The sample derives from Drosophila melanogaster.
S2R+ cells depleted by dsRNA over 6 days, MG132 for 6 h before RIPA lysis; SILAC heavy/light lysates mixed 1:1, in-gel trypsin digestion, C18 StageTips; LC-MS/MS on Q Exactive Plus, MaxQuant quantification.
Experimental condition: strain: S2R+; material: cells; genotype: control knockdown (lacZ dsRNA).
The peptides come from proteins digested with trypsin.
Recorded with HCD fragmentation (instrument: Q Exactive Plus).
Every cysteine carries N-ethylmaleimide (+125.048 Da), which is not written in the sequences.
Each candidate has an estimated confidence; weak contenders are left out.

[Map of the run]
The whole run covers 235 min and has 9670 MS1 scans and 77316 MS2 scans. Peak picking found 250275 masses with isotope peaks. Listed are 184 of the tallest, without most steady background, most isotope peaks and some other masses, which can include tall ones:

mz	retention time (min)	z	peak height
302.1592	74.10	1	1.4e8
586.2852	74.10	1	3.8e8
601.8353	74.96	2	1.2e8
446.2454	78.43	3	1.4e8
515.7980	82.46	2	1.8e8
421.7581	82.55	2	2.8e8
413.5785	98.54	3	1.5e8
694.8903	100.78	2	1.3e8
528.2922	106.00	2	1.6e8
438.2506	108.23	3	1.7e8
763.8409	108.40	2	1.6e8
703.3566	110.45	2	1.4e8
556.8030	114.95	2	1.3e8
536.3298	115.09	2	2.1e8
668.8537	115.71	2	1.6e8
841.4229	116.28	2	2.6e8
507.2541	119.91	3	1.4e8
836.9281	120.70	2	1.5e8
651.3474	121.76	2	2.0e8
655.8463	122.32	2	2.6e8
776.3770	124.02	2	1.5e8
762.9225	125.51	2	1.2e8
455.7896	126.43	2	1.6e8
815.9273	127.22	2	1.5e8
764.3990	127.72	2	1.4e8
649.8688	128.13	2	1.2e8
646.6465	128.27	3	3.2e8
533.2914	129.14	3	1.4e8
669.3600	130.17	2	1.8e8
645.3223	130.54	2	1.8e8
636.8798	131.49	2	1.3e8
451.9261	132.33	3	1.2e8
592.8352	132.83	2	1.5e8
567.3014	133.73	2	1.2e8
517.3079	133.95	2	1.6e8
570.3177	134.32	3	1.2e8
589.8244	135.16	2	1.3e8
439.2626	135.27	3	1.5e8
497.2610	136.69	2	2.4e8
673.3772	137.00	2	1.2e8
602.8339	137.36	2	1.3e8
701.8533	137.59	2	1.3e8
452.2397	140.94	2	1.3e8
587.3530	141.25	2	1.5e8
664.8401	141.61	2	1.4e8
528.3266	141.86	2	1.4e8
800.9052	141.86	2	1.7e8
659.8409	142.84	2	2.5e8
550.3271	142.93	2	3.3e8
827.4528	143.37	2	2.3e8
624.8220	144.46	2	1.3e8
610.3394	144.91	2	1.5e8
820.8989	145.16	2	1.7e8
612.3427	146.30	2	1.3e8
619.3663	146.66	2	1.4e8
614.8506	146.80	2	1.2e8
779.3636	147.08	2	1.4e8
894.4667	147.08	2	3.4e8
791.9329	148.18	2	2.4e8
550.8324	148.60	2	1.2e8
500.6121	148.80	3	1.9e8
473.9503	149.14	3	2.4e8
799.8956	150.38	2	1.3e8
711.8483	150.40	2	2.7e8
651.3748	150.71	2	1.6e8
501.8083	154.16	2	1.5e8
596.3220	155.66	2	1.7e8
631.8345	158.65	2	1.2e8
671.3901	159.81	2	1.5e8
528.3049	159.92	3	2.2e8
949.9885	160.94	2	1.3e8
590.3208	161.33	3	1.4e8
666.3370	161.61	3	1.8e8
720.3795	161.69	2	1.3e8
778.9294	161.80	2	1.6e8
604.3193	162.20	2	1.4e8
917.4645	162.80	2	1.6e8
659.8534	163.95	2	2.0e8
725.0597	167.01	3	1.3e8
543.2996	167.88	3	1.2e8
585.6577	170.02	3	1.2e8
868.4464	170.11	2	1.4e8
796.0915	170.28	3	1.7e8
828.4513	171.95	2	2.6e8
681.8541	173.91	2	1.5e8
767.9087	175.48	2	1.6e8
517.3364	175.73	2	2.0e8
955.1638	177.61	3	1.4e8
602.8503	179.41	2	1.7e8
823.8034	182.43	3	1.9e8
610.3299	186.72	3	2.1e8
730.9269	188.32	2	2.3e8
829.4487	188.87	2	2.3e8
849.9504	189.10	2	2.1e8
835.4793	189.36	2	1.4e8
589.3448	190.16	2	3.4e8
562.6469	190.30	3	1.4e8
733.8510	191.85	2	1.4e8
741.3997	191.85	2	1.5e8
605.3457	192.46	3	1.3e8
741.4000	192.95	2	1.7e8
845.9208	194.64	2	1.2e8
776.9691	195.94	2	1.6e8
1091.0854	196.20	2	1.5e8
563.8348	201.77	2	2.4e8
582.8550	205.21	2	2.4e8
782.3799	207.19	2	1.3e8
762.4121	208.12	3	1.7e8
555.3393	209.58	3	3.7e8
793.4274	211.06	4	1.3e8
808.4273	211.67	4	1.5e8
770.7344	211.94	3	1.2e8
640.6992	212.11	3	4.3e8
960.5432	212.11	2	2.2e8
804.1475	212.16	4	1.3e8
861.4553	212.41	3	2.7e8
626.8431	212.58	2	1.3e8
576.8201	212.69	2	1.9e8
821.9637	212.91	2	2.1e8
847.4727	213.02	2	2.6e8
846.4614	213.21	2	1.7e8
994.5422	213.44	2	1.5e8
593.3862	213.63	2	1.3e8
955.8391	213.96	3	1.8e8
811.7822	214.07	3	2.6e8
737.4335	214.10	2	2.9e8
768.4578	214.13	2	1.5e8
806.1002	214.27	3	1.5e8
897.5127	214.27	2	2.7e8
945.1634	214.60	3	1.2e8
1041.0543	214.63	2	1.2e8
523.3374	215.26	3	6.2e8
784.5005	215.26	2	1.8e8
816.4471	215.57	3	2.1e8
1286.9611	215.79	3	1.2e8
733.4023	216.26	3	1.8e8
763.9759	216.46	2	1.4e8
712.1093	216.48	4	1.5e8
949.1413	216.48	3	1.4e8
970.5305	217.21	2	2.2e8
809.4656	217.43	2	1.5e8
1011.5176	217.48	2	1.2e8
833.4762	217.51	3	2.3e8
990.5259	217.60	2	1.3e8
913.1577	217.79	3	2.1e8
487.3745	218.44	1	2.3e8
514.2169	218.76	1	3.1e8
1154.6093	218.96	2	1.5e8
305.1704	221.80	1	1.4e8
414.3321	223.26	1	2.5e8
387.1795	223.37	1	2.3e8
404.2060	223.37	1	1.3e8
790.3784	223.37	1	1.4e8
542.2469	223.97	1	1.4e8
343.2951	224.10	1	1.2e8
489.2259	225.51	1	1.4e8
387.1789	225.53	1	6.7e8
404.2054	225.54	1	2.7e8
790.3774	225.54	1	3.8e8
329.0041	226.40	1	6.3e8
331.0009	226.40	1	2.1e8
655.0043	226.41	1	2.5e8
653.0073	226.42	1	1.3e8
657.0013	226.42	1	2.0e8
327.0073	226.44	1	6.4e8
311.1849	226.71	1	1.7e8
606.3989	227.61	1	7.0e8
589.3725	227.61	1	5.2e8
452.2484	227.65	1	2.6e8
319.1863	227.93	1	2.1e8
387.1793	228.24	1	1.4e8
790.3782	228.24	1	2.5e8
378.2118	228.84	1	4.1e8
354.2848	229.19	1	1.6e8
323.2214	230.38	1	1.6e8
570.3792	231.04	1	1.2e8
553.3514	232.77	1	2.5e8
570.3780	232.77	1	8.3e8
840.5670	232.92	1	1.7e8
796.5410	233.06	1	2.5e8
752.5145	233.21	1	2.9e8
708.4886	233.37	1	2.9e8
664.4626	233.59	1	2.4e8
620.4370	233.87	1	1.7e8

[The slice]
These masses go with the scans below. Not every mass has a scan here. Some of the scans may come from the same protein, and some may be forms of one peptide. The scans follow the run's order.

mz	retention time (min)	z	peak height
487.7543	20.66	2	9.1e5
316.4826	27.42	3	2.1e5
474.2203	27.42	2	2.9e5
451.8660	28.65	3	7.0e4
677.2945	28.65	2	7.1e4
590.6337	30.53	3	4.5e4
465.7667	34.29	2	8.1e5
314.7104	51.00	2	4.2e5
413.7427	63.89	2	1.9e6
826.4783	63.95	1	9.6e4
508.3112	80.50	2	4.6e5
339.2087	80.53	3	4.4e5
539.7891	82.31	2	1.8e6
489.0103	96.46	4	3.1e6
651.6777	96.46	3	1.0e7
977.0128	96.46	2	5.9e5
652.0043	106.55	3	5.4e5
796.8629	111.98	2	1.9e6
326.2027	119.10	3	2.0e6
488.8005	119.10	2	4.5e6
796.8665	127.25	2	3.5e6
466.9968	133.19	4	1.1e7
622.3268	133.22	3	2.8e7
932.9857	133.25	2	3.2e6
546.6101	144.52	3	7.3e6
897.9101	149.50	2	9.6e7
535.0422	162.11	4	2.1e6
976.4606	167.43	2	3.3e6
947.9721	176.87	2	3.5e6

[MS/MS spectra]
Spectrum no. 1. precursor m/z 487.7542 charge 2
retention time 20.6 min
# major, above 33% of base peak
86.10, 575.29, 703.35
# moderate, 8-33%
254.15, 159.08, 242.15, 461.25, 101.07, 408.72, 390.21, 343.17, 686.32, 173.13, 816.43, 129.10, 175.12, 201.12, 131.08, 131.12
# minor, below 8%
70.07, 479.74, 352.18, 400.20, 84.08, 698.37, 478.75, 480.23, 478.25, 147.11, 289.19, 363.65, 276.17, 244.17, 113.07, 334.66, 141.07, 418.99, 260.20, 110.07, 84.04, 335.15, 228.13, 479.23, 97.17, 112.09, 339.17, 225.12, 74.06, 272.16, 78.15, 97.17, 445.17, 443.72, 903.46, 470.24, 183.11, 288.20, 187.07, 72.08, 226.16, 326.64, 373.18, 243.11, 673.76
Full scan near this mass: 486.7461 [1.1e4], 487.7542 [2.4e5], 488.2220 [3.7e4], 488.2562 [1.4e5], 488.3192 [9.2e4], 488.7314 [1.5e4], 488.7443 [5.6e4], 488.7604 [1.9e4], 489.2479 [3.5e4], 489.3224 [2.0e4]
Annotation: {"175.12": "y1", "276.17": "y2", "390.21": "y3", "461.25": "y4", "575.29": "y5", "703.35": "y6", "352.18": "y6 2+", "816.43": "y7", "408.72": "y7 2+", "903.46": "y8", "159.08": "b2", "272.16": "b3", "373.18": "y3-NH3", "686.32": "y6-NH3", "343.17": "y6-H2O 2+", "400.20": "y7-NH3 2+", "443.72": "y8-NH3 2+", "141.07": "b2-H2O", "254.15": "b3-H2O", "131.08": "a2", "244.17": "a3", "478.75": "p-H2O 2+", "173.13": "internal SL-CO", "183.11": "internal SL-H2O", "201.12": "internal SL", "242.15": "internal LQ", "243.11": "internal QN", "74.06": "imm(T)", "84.04": "imm(Q-NH3)", "86.10": "imm(L/I)", "101.07": "imm(Q)", "112.09": "imm(R-NH3)"}
Suggested sequence: ASLQNANTR
Estimated confidence: 99%
Protein: Protein purity of essence (poe, Q9VLT5)

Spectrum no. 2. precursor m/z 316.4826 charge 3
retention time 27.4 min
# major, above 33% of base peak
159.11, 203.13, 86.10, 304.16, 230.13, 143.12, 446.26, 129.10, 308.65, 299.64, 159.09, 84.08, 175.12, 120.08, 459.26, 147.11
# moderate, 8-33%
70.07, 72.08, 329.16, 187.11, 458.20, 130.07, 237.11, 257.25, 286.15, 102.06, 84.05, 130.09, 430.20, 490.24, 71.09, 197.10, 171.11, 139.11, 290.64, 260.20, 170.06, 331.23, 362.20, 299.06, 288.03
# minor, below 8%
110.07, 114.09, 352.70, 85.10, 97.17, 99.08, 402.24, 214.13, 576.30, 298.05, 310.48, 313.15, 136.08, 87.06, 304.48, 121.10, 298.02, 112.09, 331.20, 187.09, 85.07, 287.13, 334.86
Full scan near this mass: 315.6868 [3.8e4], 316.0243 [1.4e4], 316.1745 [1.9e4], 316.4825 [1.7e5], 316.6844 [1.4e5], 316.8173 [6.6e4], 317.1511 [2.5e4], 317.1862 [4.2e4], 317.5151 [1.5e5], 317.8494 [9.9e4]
Annotation: {"175.12": "y1", "304.16": "y2", "490.24": "y3", "214.13": "b2", "329.16": "b3", "458.20": "b4", "286.15": "y2-H2O", "287.13": "y2-NH3", "237.11": "y3-NH3 2+", "197.10": "b2-NH3", "430.20": "a4", "310.48": "p-H2O 3+", "84.05": "imm(E-H2O)", "102.06": "imm(E)", "112.09": "imm(R-NH3)", "159.09": "imm(W)"}
Suggested sequence: GRDEWER
Estimated confidence: 95%
Protein: Protein purity of essence (poe, Q9VLT5)

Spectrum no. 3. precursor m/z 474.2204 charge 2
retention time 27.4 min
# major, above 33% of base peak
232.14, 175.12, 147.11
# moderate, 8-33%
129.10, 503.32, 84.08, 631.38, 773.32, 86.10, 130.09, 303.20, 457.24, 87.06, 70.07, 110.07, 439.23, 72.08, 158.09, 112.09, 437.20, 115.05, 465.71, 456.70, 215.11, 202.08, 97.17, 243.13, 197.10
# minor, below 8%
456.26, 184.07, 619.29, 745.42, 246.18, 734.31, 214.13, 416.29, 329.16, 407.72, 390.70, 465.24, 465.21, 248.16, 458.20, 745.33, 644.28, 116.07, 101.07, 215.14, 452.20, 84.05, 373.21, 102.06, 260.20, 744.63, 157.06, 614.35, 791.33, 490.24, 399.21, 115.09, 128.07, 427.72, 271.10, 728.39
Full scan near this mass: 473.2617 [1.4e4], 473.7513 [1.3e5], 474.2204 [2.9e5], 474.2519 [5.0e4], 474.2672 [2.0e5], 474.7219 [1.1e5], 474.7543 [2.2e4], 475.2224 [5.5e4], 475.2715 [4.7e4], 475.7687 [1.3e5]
The same neutral mass as scan 2, at another charge and at about the same time. The peaks in common include that scan's b2, b3, b4, y1 and y3.
Annotation: {"175.12": "y1", "490.24": "y3", "619.29": "y4", "734.31": "y5", "214.13": "b2", "329.16": "b3", "458.20": "b4", "644.28": "b5", "773.32": "b6", "158.09": "y1-NH3", "437.20": "y6-NH3 2+", "197.10": "b2-NH3", "745.33": "a6", "465.21": "p-H2O 2+", "465.71": "p-NH3 2+", "84.05": "imm(E-H2O)", "102.06": "imm(E)", "112.09": "imm(R-NH3)"}
Suggested sequence: GRDEWER
Estimated confidence: 99%
Protein: Protein purity of essence (poe, Q9VLT5)

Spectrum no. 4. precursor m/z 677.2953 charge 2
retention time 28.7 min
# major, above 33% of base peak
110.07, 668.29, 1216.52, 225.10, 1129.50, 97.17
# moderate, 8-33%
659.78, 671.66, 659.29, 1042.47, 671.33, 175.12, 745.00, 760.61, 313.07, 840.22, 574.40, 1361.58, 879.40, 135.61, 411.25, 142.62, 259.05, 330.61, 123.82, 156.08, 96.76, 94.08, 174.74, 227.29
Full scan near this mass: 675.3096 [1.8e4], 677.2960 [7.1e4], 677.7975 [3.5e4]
Annotation: {"175.12": "y1", "879.40": "y7", "1042.47": "y8", "1129.50": "y9", "1216.52": "y10", "225.10": "b2", "668.29": "p-H2O 2+", "110.07": "imm(H)"}
Suggested sequence: HSSYMQESTQR
Estimated confidence: 99%
Protein: Protein purity of essence (poe, Q9VLT5)

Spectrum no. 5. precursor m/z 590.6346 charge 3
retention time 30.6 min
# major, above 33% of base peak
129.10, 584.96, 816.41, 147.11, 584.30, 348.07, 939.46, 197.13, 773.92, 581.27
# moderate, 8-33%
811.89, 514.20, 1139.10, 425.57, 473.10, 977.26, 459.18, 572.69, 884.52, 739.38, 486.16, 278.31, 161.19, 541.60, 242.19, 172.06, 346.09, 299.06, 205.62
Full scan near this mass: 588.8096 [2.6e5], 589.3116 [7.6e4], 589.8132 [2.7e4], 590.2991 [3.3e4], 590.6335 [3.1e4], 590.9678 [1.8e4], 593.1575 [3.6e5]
Annotation: none
Suggested sequence: none found

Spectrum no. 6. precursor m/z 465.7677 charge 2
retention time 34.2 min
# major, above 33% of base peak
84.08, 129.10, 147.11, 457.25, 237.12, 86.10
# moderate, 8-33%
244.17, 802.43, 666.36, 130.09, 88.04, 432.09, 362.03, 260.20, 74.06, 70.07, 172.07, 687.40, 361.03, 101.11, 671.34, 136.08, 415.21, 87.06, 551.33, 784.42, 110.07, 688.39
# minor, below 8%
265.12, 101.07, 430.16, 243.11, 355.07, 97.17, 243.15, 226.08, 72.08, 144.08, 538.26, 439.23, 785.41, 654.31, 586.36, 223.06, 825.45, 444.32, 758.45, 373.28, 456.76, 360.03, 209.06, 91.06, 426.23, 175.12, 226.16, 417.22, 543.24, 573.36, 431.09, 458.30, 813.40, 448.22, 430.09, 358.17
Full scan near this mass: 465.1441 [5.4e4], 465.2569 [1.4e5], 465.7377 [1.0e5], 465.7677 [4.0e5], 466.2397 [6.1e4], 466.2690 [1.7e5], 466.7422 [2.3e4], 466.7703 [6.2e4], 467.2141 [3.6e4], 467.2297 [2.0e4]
Annotation: {"147.11": "y1", "260.20": "y2", "373.28": "y3", "444.32": "y4", "573.36": "y5", "688.39": "y6", "802.43": "y7", "243.15": "b2", "358.17": "b3", "671.34": "b6", "784.42": "b7", "129.10": "y1-H2O", "130.09": "y1-NH3", "785.41": "y7-NH3", "654.31": "b6-NH3", "101.11": "a1", "456.76": "p-H2O 2+", "457.25": "p-NH3 2+", "430.16": "internal NDEA", "84.08": "imm(K-NH3)", "86.10": "imm(L/I)", "87.06": "imm(N)", "88.04": "imm(D)"}
Suggested sequence: KNDEALLK
Estimated confidence: 99%
Protein: Protein purity of essence (poe, Q9VLT5)
Another precursor seems to contribute: NGATQTIPK, 2+, precursor 465.26. Ions: b2 172.07, b3 243.11, y2 244.17, y4 458.30, y5 586.36, y6 687.40, y7 758.45

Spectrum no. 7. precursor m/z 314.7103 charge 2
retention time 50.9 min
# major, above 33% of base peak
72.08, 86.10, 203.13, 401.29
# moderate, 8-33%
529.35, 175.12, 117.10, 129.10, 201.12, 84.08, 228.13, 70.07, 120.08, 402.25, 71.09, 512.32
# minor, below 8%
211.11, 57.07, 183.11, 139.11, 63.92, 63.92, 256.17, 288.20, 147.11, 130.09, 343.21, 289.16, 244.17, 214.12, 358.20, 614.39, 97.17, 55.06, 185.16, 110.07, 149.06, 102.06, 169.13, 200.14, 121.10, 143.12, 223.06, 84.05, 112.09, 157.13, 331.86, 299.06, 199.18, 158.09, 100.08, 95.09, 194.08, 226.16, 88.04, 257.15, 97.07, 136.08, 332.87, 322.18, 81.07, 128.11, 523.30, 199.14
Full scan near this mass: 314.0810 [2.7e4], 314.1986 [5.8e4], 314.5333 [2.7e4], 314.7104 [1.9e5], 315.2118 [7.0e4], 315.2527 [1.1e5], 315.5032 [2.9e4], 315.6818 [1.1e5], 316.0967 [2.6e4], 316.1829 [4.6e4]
Annotation: none
Suggested sequence: unassigned

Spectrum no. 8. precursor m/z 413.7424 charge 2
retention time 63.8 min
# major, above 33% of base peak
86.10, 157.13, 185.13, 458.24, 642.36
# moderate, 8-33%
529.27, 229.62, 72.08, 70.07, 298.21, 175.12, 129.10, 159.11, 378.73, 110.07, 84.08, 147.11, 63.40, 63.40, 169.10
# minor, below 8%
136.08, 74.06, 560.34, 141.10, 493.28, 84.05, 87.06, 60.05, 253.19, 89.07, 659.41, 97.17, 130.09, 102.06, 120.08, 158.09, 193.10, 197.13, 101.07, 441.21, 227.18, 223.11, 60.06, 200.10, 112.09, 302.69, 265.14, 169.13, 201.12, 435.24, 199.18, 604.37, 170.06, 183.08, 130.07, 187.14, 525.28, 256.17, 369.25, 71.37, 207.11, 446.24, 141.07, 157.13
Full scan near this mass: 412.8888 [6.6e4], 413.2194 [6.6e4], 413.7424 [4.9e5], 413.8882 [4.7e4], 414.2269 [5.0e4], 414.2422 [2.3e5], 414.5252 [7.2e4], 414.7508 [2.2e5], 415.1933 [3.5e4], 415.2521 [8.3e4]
Annotation: {"175.12": "y1", "458.24": "y4", "229.62": "y4 2+", "529.27": "y5", "265.14": "y5 2+", "642.36": "y6", "185.13": "b2", "298.21": "b3", "369.25": "b4", "158.09": "y1-NH3", "441.21": "y4-NH3", "157.13": "a2", "141.10": "internal AP-CO", "169.10": "internal AP", "199.18": "internal LL-CO", "227.18": "internal LL", "70.07": "imm(P)", "86.10": "imm(L/I)", "112.09": "imm(R-NH3)"}
Suggested sequence: ALLAPADR
Estimated confidence: 90%
Protein: Protein purity of essence (poe, Q9VLT5)

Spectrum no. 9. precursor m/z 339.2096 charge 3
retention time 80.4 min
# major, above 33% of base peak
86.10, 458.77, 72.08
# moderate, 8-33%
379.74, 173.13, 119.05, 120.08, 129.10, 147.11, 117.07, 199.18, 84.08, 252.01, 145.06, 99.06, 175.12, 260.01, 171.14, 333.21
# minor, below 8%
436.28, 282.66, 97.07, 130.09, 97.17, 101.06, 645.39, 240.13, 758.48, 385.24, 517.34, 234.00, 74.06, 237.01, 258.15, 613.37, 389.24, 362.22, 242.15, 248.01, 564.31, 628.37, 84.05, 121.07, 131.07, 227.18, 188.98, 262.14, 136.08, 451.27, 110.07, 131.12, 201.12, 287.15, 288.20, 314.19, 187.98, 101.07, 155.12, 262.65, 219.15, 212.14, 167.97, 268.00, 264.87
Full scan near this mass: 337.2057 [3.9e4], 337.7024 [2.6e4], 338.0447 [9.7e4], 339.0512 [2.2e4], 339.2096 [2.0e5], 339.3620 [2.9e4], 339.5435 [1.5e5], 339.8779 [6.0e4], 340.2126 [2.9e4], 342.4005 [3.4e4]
Annotation: {"147.11": "y1", "74.06": "y1 2+", "389.24": "y3", "517.34": "y4", "645.39": "y5", "758.48": "y6", "379.74": "y6 2+", "436.28": "y7 2+", "145.06": "b2", "258.15": "b3", "314.19": "b6 2+", "129.10": "y1-H2O", "130.09": "y1-NH3", "628.37": "y5-NH3", "240.13": "b3-H2O", "362.22": "b7-NH3 2+", "117.07": "a2", "333.21": "p-H2O 3+", "173.13": "internal SI-CO", "199.18": "internal IL-CO", "201.12": "internal SI", "227.18": "internal IL", "242.15": "internal LQ", "84.05": "imm(E-H2O)", "84.08": "imm(K-NH3)", "86.10": "imm(L/I)", "101.07": "imm(Q)"}
Suggested sequence: GSILQKIEK
Estimated confidence: 99%
Protein: Protein purity of essence (poe, Q9VLT5)

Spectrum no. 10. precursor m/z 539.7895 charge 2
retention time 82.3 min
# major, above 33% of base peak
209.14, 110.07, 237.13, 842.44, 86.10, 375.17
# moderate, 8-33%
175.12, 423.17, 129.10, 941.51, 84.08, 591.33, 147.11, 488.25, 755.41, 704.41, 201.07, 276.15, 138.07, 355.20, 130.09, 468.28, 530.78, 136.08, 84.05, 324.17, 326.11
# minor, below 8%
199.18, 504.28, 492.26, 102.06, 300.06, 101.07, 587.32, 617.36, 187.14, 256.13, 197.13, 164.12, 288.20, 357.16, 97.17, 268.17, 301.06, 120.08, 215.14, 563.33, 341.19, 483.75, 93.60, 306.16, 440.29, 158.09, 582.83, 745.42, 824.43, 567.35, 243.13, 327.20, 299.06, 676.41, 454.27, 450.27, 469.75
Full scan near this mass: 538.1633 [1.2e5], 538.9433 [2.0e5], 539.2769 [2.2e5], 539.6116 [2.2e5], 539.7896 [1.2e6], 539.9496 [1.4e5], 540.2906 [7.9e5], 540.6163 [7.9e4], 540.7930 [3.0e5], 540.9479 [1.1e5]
Annotation: {"147.11": "y1", "375.17": "y2", "488.25": "y3", "587.32": "y4", "755.41": "y6", "842.44": "y7", "941.51": "y8", "237.13": "b2", "324.17": "b3", "492.26": "b5", "591.33": "b6", "704.41": "b7", "129.10": "y1-H2O", "130.09": "y1-NH3", "357.16": "y2-H2O", "824.43": "y7-H2O", "306.16": "b3-H2O", "209.14": "a2", "563.33": "a6", "676.41": "a7", "530.78": "p-H2O 2+", "256.13": "internal SPA", "268.17": "internal PAV", "355.20": "internal VSPA", "84.08": "imm(K-NH3)", "86.10": "imm(L/I)", "110.07": "imm(H)"}
Suggested sequence: HVSPAVLCK
Estimated confidence: 99%
Protein: Protein purity of essence (poe, Q9VLT5)

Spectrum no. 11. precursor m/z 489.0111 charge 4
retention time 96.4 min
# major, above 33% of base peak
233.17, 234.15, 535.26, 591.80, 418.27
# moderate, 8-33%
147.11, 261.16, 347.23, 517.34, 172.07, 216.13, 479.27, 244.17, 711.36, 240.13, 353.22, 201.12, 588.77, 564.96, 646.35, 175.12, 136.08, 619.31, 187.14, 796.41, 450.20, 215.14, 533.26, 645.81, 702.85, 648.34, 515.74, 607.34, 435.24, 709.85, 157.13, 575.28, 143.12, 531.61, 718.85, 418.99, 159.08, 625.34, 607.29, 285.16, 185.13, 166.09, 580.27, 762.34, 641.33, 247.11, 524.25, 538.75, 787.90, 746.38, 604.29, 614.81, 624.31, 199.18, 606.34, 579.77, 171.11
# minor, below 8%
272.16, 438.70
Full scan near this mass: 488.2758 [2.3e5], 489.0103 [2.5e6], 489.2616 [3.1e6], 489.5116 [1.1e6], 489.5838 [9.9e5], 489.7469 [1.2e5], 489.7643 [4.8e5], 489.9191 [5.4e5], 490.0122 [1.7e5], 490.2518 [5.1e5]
Annotation: {"147.11": "y1", "234.15": "y2", "347.23": "y3", "418.27": "y4", "517.34": "y5", "711.36": "y13 2+", "796.41": "y15 2+", "564.96": "y16 3+", "261.16": "b2", "604.29": "b11 2+", "718.85": "b13 2+", "216.13": "y2-H2O", "201.12": "y4-NH3 2+", "702.85": "y13-NH3 2+", "787.90": "y15-NH3 2+", "645.81": "b12-H2O 2+", "709.85": "b13-H2O 2+", "233.17": "a2", "143.12": "internal GL-CO", "157.13": "internal AI-CO", "159.08": "internal TG", "171.11": "internal GL", "185.13": "internal AI", "187.14": "internal LT-CO", "215.14": "internal LT", "272.16": "internal LTG"}
Suggested sequence: FLTGLSNHHEATQVAISK
Estimated confidence: 99%
Protein: Protein purity of essence (poe, Q9VLT5)

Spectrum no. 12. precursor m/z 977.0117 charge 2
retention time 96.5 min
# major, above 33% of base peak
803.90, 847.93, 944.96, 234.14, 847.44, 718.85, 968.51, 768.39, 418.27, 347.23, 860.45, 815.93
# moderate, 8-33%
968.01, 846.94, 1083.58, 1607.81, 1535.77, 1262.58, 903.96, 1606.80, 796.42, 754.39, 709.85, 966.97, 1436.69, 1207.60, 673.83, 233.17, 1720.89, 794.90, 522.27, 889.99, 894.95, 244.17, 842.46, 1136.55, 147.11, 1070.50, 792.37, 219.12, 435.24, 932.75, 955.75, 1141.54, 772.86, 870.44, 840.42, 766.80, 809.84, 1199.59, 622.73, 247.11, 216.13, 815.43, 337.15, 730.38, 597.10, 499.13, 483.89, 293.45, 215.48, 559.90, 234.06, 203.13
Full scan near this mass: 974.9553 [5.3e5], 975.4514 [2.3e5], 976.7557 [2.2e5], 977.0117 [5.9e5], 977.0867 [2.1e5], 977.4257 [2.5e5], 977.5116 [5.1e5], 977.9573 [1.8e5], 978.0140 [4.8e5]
Same neutral mass as scan 11, at another charge and at about the same time. Recurring here: scan 11's b13 2+, y1, y2, y3, y4 and y15 2+.
Annotation: {"147.11": "y1", "234.14": "y2", "347.23": "y3", "418.27": "y4", "1083.58": "y10", "796.42": "y15 2+", "846.94": "y16 2+", "870.44": "b8", "1136.55": "b10", "1207.60": "b11", "1436.69": "b13", "718.85": "b13 2+", "1535.77": "b14", "768.39": "b14 2+", "1606.80": "b15", "803.90": "b15 2+", "860.45": "b16 2+", "903.96": "b17 2+", "216.13": "y2-H2O", "709.85": "b13-H2O 2+", "794.90": "b15-H2O 2+", "894.95": "b17-H2O 2+", "233.17": "a2", "842.46": "a8", "968.01": "p-H2O 2+", "968.51": "p-NH3 2+", "1607.81": "b15 iso1"}
Suggested sequence: FLTGLSNHHEATQVAISK
Estimated confidence: 99%
Protein: Protein purity of essence (poe, Q9VLT5)

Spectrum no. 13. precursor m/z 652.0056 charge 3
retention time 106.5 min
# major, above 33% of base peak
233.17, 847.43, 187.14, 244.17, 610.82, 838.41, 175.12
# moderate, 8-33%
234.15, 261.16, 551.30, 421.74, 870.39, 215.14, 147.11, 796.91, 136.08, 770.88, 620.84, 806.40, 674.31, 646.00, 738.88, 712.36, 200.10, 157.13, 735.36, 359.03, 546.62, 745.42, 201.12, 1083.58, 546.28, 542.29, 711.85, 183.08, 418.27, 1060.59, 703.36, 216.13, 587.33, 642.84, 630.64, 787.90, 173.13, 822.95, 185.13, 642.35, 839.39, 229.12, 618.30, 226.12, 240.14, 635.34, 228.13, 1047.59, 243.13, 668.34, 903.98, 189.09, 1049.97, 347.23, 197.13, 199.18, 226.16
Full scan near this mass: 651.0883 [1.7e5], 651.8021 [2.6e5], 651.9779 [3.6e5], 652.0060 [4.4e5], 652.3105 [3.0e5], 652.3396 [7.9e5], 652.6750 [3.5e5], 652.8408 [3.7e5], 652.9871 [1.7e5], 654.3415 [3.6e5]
Relative to scan 11, this peptide measures about 0.98 Da heavier. The peaks in common include scan 11's b2, y1, y2, y3 and y4. Shifted by that mass, divided by the ion's charge: scan 11's y13 2+ to 711.85, y15 2+ to 796.91.
Annotation: {"147.11": "y1", "234.15": "y2", "347.23": "y3", "418.27": "y4", "1083.58": "y10", "542.29": "y10 2+", "610.82": "y11 2+", "668.34": "y12 2+", "711.85": "y13 2+", "796.91": "y15 2+", "847.43": "y16 2+", "903.98": "y17 2+", "261.16": "b2", "216.13": "y2-H2O", "201.12": "y4-NH3 2+", "787.90": "y15-H2O 2+", "233.17": "a2", "646.00": "p-H2O 3+", "712.36": "y13 2+ iso1"}
Suggested sequence: FLTGLSN[Deamidated]HHEATQVAISK
Estimated confidence: 98%
Protein: Protein purity of essence (poe, Q9VLT5)

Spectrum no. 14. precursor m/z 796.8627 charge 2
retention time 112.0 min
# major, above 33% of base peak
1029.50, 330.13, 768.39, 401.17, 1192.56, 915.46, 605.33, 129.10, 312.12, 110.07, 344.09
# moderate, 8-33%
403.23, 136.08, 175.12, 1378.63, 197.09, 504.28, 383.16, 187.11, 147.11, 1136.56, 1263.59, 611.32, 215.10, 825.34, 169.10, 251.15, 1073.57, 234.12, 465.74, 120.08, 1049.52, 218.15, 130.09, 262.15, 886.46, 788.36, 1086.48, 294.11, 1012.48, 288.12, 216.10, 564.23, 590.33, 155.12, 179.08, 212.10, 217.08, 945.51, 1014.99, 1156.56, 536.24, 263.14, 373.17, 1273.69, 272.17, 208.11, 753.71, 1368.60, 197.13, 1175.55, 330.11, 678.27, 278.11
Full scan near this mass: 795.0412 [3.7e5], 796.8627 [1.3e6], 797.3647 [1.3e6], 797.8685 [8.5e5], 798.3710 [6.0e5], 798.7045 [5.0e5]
Annotation: {"147.11": "y1", "886.46": "y8", "1049.52": "y9", "1136.56": "y10", "344.09": "b2", "129.10": "y1-H2O", "130.09": "y1-NH3", "768.39": "y7-NH3", "788.36": "p-NH3 2+", "110.07": "imm(H)", "136.08": "imm(Y)"}
Suggested sequence: CDISYTSSVHDLK
Estimated confidence: 90%
Protein: Protein purity of essence (poe, Q9VLT5)

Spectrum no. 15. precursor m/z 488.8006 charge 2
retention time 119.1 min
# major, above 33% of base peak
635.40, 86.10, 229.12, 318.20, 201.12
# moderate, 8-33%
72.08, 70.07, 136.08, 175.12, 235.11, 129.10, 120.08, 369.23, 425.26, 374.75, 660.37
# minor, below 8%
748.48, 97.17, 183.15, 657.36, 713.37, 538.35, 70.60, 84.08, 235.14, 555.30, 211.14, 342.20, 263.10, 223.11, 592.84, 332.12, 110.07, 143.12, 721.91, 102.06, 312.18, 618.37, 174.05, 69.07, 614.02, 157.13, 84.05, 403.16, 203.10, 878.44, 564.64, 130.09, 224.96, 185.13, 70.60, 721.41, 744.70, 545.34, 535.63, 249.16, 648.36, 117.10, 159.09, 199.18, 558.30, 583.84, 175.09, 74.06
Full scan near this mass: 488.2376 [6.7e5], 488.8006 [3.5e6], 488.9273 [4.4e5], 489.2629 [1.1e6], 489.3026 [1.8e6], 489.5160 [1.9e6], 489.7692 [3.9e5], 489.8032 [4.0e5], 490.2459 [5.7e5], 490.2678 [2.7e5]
Annotation: {"175.12": "y1", "312.18": "y2", "425.26": "y3", "538.35": "y4", "635.40": "y5", "318.20": "y5 2+", "748.48": "y6", "374.75": "y6 2+", "229.12": "b2", "342.20": "b3", "618.37": "y5-NH3", "201.12": "a2", "183.15": "internal IP-CO", "211.14": "internal IP", "70.07": "imm(P)", "86.10": "imm(L/I)", "110.07": "imm(H)"}
Suggested sequence: DIIPIIHR
Estimated confidence: 99%
Protein: Protein purity of essence (poe, Q9VLT5)

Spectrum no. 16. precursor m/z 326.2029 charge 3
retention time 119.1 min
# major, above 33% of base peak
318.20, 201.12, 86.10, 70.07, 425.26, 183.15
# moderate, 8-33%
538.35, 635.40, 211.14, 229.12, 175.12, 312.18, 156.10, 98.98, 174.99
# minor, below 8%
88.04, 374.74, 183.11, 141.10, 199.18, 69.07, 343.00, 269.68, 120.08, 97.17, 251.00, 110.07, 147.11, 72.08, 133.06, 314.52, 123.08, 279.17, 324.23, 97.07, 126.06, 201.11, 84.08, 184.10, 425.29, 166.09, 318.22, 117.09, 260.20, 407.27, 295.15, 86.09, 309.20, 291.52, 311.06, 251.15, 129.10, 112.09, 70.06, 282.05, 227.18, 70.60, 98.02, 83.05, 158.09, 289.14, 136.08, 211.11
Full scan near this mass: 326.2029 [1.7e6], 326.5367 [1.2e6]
Same neutral mass as scan 15, at another charge and at about the same time. The peaks in common include scan 15's b2, y1, y2, y3, y4, y5, y5 2+ and y6 2+.
Annotation: {"175.12": "y1", "312.18": "y2", "425.26": "y3", "538.35": "y4", "269.68": "y4 2+", "635.40": "y5", "318.20": "y5 2+", "374.74": "y6 2+", "229.12": "b2", "158.09": "y1-NH3", "295.15": "y2-NH3", "211.11": "b2-H2O", "88.04": "a1", "201.12": "a2", "183.15": "internal IP-CO", "199.18": "internal II-CO", "211.14": "internal IP", "227.18": "internal II", "251.15": "internal IH", "324.23": "internal IIP", "70.07": "imm(P)", "86.10": "imm(L/I)", "110.07": "imm(H)", "112.09": "imm(R-NH3)"}
Suggested sequence: DIIPIIHR
Estimated confidence: 99%
Protein: Protein purity of essence (poe, Q9VLT5)

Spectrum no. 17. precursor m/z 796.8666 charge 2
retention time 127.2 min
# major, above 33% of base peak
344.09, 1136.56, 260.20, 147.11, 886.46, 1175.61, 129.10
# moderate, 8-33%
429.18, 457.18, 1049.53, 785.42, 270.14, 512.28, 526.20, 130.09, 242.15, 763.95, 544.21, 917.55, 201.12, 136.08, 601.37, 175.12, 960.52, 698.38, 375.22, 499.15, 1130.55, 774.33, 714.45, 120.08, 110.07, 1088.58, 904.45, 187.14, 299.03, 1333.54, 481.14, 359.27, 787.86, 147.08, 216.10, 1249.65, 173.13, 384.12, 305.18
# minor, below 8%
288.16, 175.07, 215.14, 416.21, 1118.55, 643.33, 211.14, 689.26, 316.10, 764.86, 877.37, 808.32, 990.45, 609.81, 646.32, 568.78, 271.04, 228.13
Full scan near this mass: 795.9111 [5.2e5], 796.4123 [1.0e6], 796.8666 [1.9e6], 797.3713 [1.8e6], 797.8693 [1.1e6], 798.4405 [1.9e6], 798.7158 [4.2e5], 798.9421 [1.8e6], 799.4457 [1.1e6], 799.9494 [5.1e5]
Same precursor as scan 14, but 15 min later. Recurring here: that scan's b2, y1, y8, y9 and y10.
Annotation: {"147.11": "y1", "260.20": "y2", "375.22": "y3", "512.28": "y4", "698.38": "y6", "785.42": "y7", "886.46": "y8", "1049.53": "y9", "1136.56": "y10", "568.78": "y10 2+", "1249.65": "y11", "344.09": "b2", "457.18": "b3", "544.21": "b4", "808.32": "b6", "1333.54": "b11", "129.10": "y1-H2O", "130.09": "y1-NH3", "1118.55": "y10-H2O", "526.20": "b4-H2O", "689.26": "b5-H2O", "316.10": "a2", "429.18": "a3", "787.86": "p-H2O 2+", "147.08": "internal SS-CO", "173.13": "internal IS-CO", "175.07": "internal SS", "201.12": "internal IS", "110.07": "imm(H)", "136.08": "imm(Y)"}
Suggested sequence: CDISYTSSVHDLK
Estimated confidence: 99%
Protein: Protein purity of essence (poe, Q9VLT5)

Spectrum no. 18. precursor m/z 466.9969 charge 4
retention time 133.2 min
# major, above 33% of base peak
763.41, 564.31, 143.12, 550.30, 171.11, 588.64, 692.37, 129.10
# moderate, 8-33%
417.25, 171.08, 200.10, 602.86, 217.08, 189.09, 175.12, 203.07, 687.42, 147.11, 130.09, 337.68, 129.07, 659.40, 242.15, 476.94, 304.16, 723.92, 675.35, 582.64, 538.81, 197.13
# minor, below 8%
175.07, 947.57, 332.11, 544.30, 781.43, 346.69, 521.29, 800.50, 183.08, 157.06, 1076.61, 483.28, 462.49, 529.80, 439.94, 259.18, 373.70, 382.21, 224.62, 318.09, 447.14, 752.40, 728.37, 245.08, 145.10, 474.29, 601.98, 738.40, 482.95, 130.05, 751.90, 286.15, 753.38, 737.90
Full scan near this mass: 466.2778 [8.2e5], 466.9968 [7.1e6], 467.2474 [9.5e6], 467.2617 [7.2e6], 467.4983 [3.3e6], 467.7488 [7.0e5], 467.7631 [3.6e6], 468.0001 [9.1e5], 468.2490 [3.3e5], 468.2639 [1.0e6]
Annotation: {"147.11": "y1", "687.42": "y6", "800.50": "y7", "947.57": "y8", "474.29": "y8 2+", "1076.61": "y9", "538.81": "y9 2+", "602.86": "y10 2+", "659.40": "y11 2+", "439.94": "y11 3+", "723.92": "y12 2+", "482.95": "y12 3+", "781.43": "y13 2+", "521.29": "y13 3+", "550.30": "y14 3+", "588.64": "y15 3+", "217.08": "b2", "129.10": "y1-H2O", "130.09": "y1-NH3", "529.80": "y9-H2O 2+", "189.09": "a2", "462.49": "p-H2O 4+", "318.09": "internal DSD", "332.11": "internal SDE", "447.14": "internal DSDE", "483.28": "y12 3+ iso1"}
Suggested sequence: TDSDELKEFISRPSLK
Estimated confidence: 99%
Protein: Protein purity of essence (poe, Q9VLT5)
Another precursor seems to contribute: GLAQFLER, 2+, precursor 467.26. Ions: b2 171.11, y1 175.12, b3 242.15, y2 304.16, y3 417.25, y4 564.31, y5 692.37, y6 763.41

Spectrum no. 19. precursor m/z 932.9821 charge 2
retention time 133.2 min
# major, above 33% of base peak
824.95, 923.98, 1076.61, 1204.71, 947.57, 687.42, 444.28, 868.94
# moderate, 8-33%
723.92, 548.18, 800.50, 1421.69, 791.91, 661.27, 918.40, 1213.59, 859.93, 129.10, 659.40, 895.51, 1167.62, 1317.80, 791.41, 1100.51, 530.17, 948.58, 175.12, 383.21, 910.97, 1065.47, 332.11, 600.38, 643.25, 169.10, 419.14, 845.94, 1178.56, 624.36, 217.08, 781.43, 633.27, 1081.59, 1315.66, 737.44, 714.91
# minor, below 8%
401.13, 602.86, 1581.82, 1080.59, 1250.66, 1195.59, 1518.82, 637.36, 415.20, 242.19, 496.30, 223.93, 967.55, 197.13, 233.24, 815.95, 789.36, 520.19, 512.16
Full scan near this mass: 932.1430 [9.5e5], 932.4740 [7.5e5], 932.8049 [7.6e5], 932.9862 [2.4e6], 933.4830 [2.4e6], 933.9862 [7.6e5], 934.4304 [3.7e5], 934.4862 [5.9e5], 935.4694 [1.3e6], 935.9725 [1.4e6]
Same neutral mass as scan 18, in a different charge state and at about the same time. Shared peaks include scan 18's y6, y7, y8, y9, y10 2+, y11 2+, y12 2+ and y13 2+.
Annotation: {"444.28": "y4", "600.38": "y5", "687.42": "y6", "800.50": "y7", "947.57": "y8", "1076.61": "y9", "1204.71": "y10", "602.86": "y10 2+", "1317.80": "y11", "659.40": "y11 2+", "723.92": "y12 2+", "781.43": "y13 2+", "824.95": "y14 2+", "217.08": "b2", "419.14": "b4", "548.18": "b5", "661.27": "b6", "789.36": "b7", "918.40": "b8", "1065.47": "b9", "1178.56": "b10", "1421.69": "b12", "859.93": "b15 2+", "129.10": "y1-H2O", "242.19": "y2-H2O", "714.91": "y12-H2O 2+", "815.95": "y14-H2O 2+", "401.13": "b4-H2O", "530.17": "b5-H2O", "643.25": "b6-H2O", "520.19": "a5", "633.27": "a6", "923.98": "p-H2O 2+", "332.11": "internal SDE"}
Suggested sequence: TDSDELKEFISRPSLK
Estimated confidence: 99%
Protein: Protein purity of essence (poe, Q9VLT5)

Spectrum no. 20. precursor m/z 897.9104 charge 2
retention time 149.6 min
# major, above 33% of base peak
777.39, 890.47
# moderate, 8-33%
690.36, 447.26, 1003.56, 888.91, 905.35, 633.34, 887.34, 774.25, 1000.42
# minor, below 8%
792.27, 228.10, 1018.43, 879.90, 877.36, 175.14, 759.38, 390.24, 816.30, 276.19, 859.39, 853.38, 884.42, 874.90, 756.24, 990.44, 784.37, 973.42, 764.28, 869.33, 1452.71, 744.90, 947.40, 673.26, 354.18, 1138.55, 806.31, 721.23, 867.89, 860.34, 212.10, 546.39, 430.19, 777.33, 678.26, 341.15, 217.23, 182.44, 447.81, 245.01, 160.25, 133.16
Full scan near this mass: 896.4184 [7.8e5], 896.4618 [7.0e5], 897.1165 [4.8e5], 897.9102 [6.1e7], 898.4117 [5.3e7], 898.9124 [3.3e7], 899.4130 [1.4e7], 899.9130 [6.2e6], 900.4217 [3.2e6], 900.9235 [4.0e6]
Annotation: none
Suggested sequence: not identified

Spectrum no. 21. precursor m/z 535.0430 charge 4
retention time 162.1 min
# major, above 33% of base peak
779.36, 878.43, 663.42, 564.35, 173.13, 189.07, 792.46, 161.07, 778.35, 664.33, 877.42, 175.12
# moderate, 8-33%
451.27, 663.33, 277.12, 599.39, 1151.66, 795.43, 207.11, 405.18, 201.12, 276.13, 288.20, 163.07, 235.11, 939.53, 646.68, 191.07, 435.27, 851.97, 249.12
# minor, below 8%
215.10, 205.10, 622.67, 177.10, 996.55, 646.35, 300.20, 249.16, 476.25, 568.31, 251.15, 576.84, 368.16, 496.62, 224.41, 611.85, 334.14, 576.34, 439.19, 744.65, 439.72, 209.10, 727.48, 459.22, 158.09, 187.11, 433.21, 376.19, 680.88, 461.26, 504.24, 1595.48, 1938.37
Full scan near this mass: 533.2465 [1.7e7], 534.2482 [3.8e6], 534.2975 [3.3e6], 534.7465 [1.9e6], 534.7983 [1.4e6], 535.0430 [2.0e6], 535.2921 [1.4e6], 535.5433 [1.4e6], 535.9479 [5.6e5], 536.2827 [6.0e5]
Annotation: {"175.12": "y1", "288.20": "y2", "599.39": "y5", "300.20": "y5 2+", "727.48": "y6", "1151.66": "y9", "576.34": "y9 2+", "611.85": "y10 2+", "795.43": "y13 2+", "851.97": "y14 2+", "568.31": "y14 3+", "622.67": "y15 3+", "646.35": "y16 3+", "201.12": "b2", "158.09": "y1-NH3", "173.13": "a2", "576.84": "y9 2+ iso1", "646.68": "y16 3+ iso1"}
Suggested sequence: SLAYITEHAPCVKPTLLR
Estimated confidence: 99%
Protein: Protein purity of essence (poe, Q9VLT5)
Another precursor seems to contribute: AGFEVLYLR, 2+, precursor 534.30. Ions: b3 276.13, b4 405.18, y3 451.27, b5 504.24, y4 564.35, y5 663.42, y6 792.46, y7 939.53, y8 996.55

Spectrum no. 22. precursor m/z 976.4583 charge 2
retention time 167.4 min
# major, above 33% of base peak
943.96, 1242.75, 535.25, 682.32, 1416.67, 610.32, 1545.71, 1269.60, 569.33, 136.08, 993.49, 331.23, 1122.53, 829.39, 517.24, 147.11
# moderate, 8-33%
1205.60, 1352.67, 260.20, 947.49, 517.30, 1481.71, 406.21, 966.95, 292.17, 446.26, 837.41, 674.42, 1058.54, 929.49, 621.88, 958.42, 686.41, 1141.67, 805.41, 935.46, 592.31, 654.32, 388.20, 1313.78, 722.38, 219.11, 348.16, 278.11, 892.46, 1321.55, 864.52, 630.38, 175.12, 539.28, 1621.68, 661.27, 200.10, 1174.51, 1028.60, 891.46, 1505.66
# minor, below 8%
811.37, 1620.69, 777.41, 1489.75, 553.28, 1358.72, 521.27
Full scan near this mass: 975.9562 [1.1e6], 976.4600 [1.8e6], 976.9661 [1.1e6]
Annotation: none
Suggested sequence: unidentified
Some peaks fit a peptide that may have been co-isolated: GGYKEFFESEM[Oxidation]IADALK, 2+, precursor 975.96. Ions: y1 147.11, y2 260.20, b3 278.11, y3 331.23, b4 406.21, y4 446.26, y5 517.30, b5 535.25, y6 630.38, b6 682.32, y7 777.41, b7 829.39, y9 993.49, y10 1122.53, b10 1174.51, y11 1269.60, b11 1321.55, y12 1416.67, b13 1505.66, y13 1545.71, b14 1620.69

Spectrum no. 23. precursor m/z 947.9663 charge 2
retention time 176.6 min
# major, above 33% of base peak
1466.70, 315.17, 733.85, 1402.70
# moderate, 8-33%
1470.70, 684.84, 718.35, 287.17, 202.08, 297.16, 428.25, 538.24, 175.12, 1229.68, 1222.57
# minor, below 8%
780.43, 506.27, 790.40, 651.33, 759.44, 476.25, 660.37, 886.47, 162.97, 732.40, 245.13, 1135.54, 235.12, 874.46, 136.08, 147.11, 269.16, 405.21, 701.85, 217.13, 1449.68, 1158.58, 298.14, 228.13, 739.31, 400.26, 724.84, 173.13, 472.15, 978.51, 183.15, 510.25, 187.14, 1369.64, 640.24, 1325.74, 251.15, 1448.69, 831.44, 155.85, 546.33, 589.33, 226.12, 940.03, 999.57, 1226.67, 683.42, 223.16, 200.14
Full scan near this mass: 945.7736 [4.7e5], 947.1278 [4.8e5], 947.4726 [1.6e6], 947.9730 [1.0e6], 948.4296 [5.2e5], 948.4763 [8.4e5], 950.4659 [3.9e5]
Annotation: none
Suggested sequence: no peptide assigned
Some peaks fit a peptide that may have been co-isolated: NSLIPFSNM[Oxidation]DVALATER, 2+, precursor 947.47. Ions: y1 175.12, b2 202.08, b3 315.17, y3 405.21, b4 428.25, y4 476.25, y5 589.33, y6 660.37, y7 759.44, y8 874.46, y10 1135.54, y11 1222.57, y12 1369.64, y13 1466.70

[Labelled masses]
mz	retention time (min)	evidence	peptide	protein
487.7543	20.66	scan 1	ASLQNANTR	poe
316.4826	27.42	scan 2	GRDEWER	poe
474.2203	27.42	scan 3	GRDEWER	poe
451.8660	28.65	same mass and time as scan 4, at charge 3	HSSYMQESTQR	poe
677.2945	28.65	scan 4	HSSYMQESTQR	poe
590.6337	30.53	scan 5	no label	-
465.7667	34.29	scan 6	KNDEALLK	poe
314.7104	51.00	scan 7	no label	-
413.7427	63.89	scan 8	ALLAPADR	poe
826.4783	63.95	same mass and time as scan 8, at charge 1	ALLAPADR	poe
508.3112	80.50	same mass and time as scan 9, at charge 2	GSILQKIEK	poe
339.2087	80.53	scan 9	GSILQKIEK	poe
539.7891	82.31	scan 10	HVSPAVLCK	poe
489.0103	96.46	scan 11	FLTGLSNHHEATQVAISK	poe
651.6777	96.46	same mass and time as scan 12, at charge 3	FLTGLSNHHEATQVAISK	poe
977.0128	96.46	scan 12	FLTGLSNHHEATQVAISK	poe
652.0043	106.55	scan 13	FLTGLSN[Deamidated]HHEATQVAISK	poe
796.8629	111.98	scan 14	CDISYTSSVHDLK	poe
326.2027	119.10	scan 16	DIIPIIHR	poe
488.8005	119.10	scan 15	DIIPIIHR	poe
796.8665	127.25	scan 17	CDISYTSSVHDLK	poe
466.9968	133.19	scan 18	TDSDELKEFISRPSLK	poe
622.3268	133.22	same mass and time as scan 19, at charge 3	TDSDELKEFISRPSLK	poe
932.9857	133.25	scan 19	TDSDELKEFISRPSLK	poe
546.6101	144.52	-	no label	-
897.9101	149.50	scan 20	no label	-
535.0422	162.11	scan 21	SLAYITEHAPCVKPTLLR	poe
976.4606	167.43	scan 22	no label	-
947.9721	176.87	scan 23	no label	-

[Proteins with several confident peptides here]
- Scans 1, 2, 3, 4, 6, 8, 9, 10, 11, 12, 13, 14, 15, 16, 17, 18, 19 and 21: 12 peptides of Protein purity of essence (poe, Q9VLT5). These scans cover residues 4815-4848, 4853-4878, 4949-4957, 5028-5043, 5067-5090, 5199-5215 and 5262-5269 of its 5322 residues.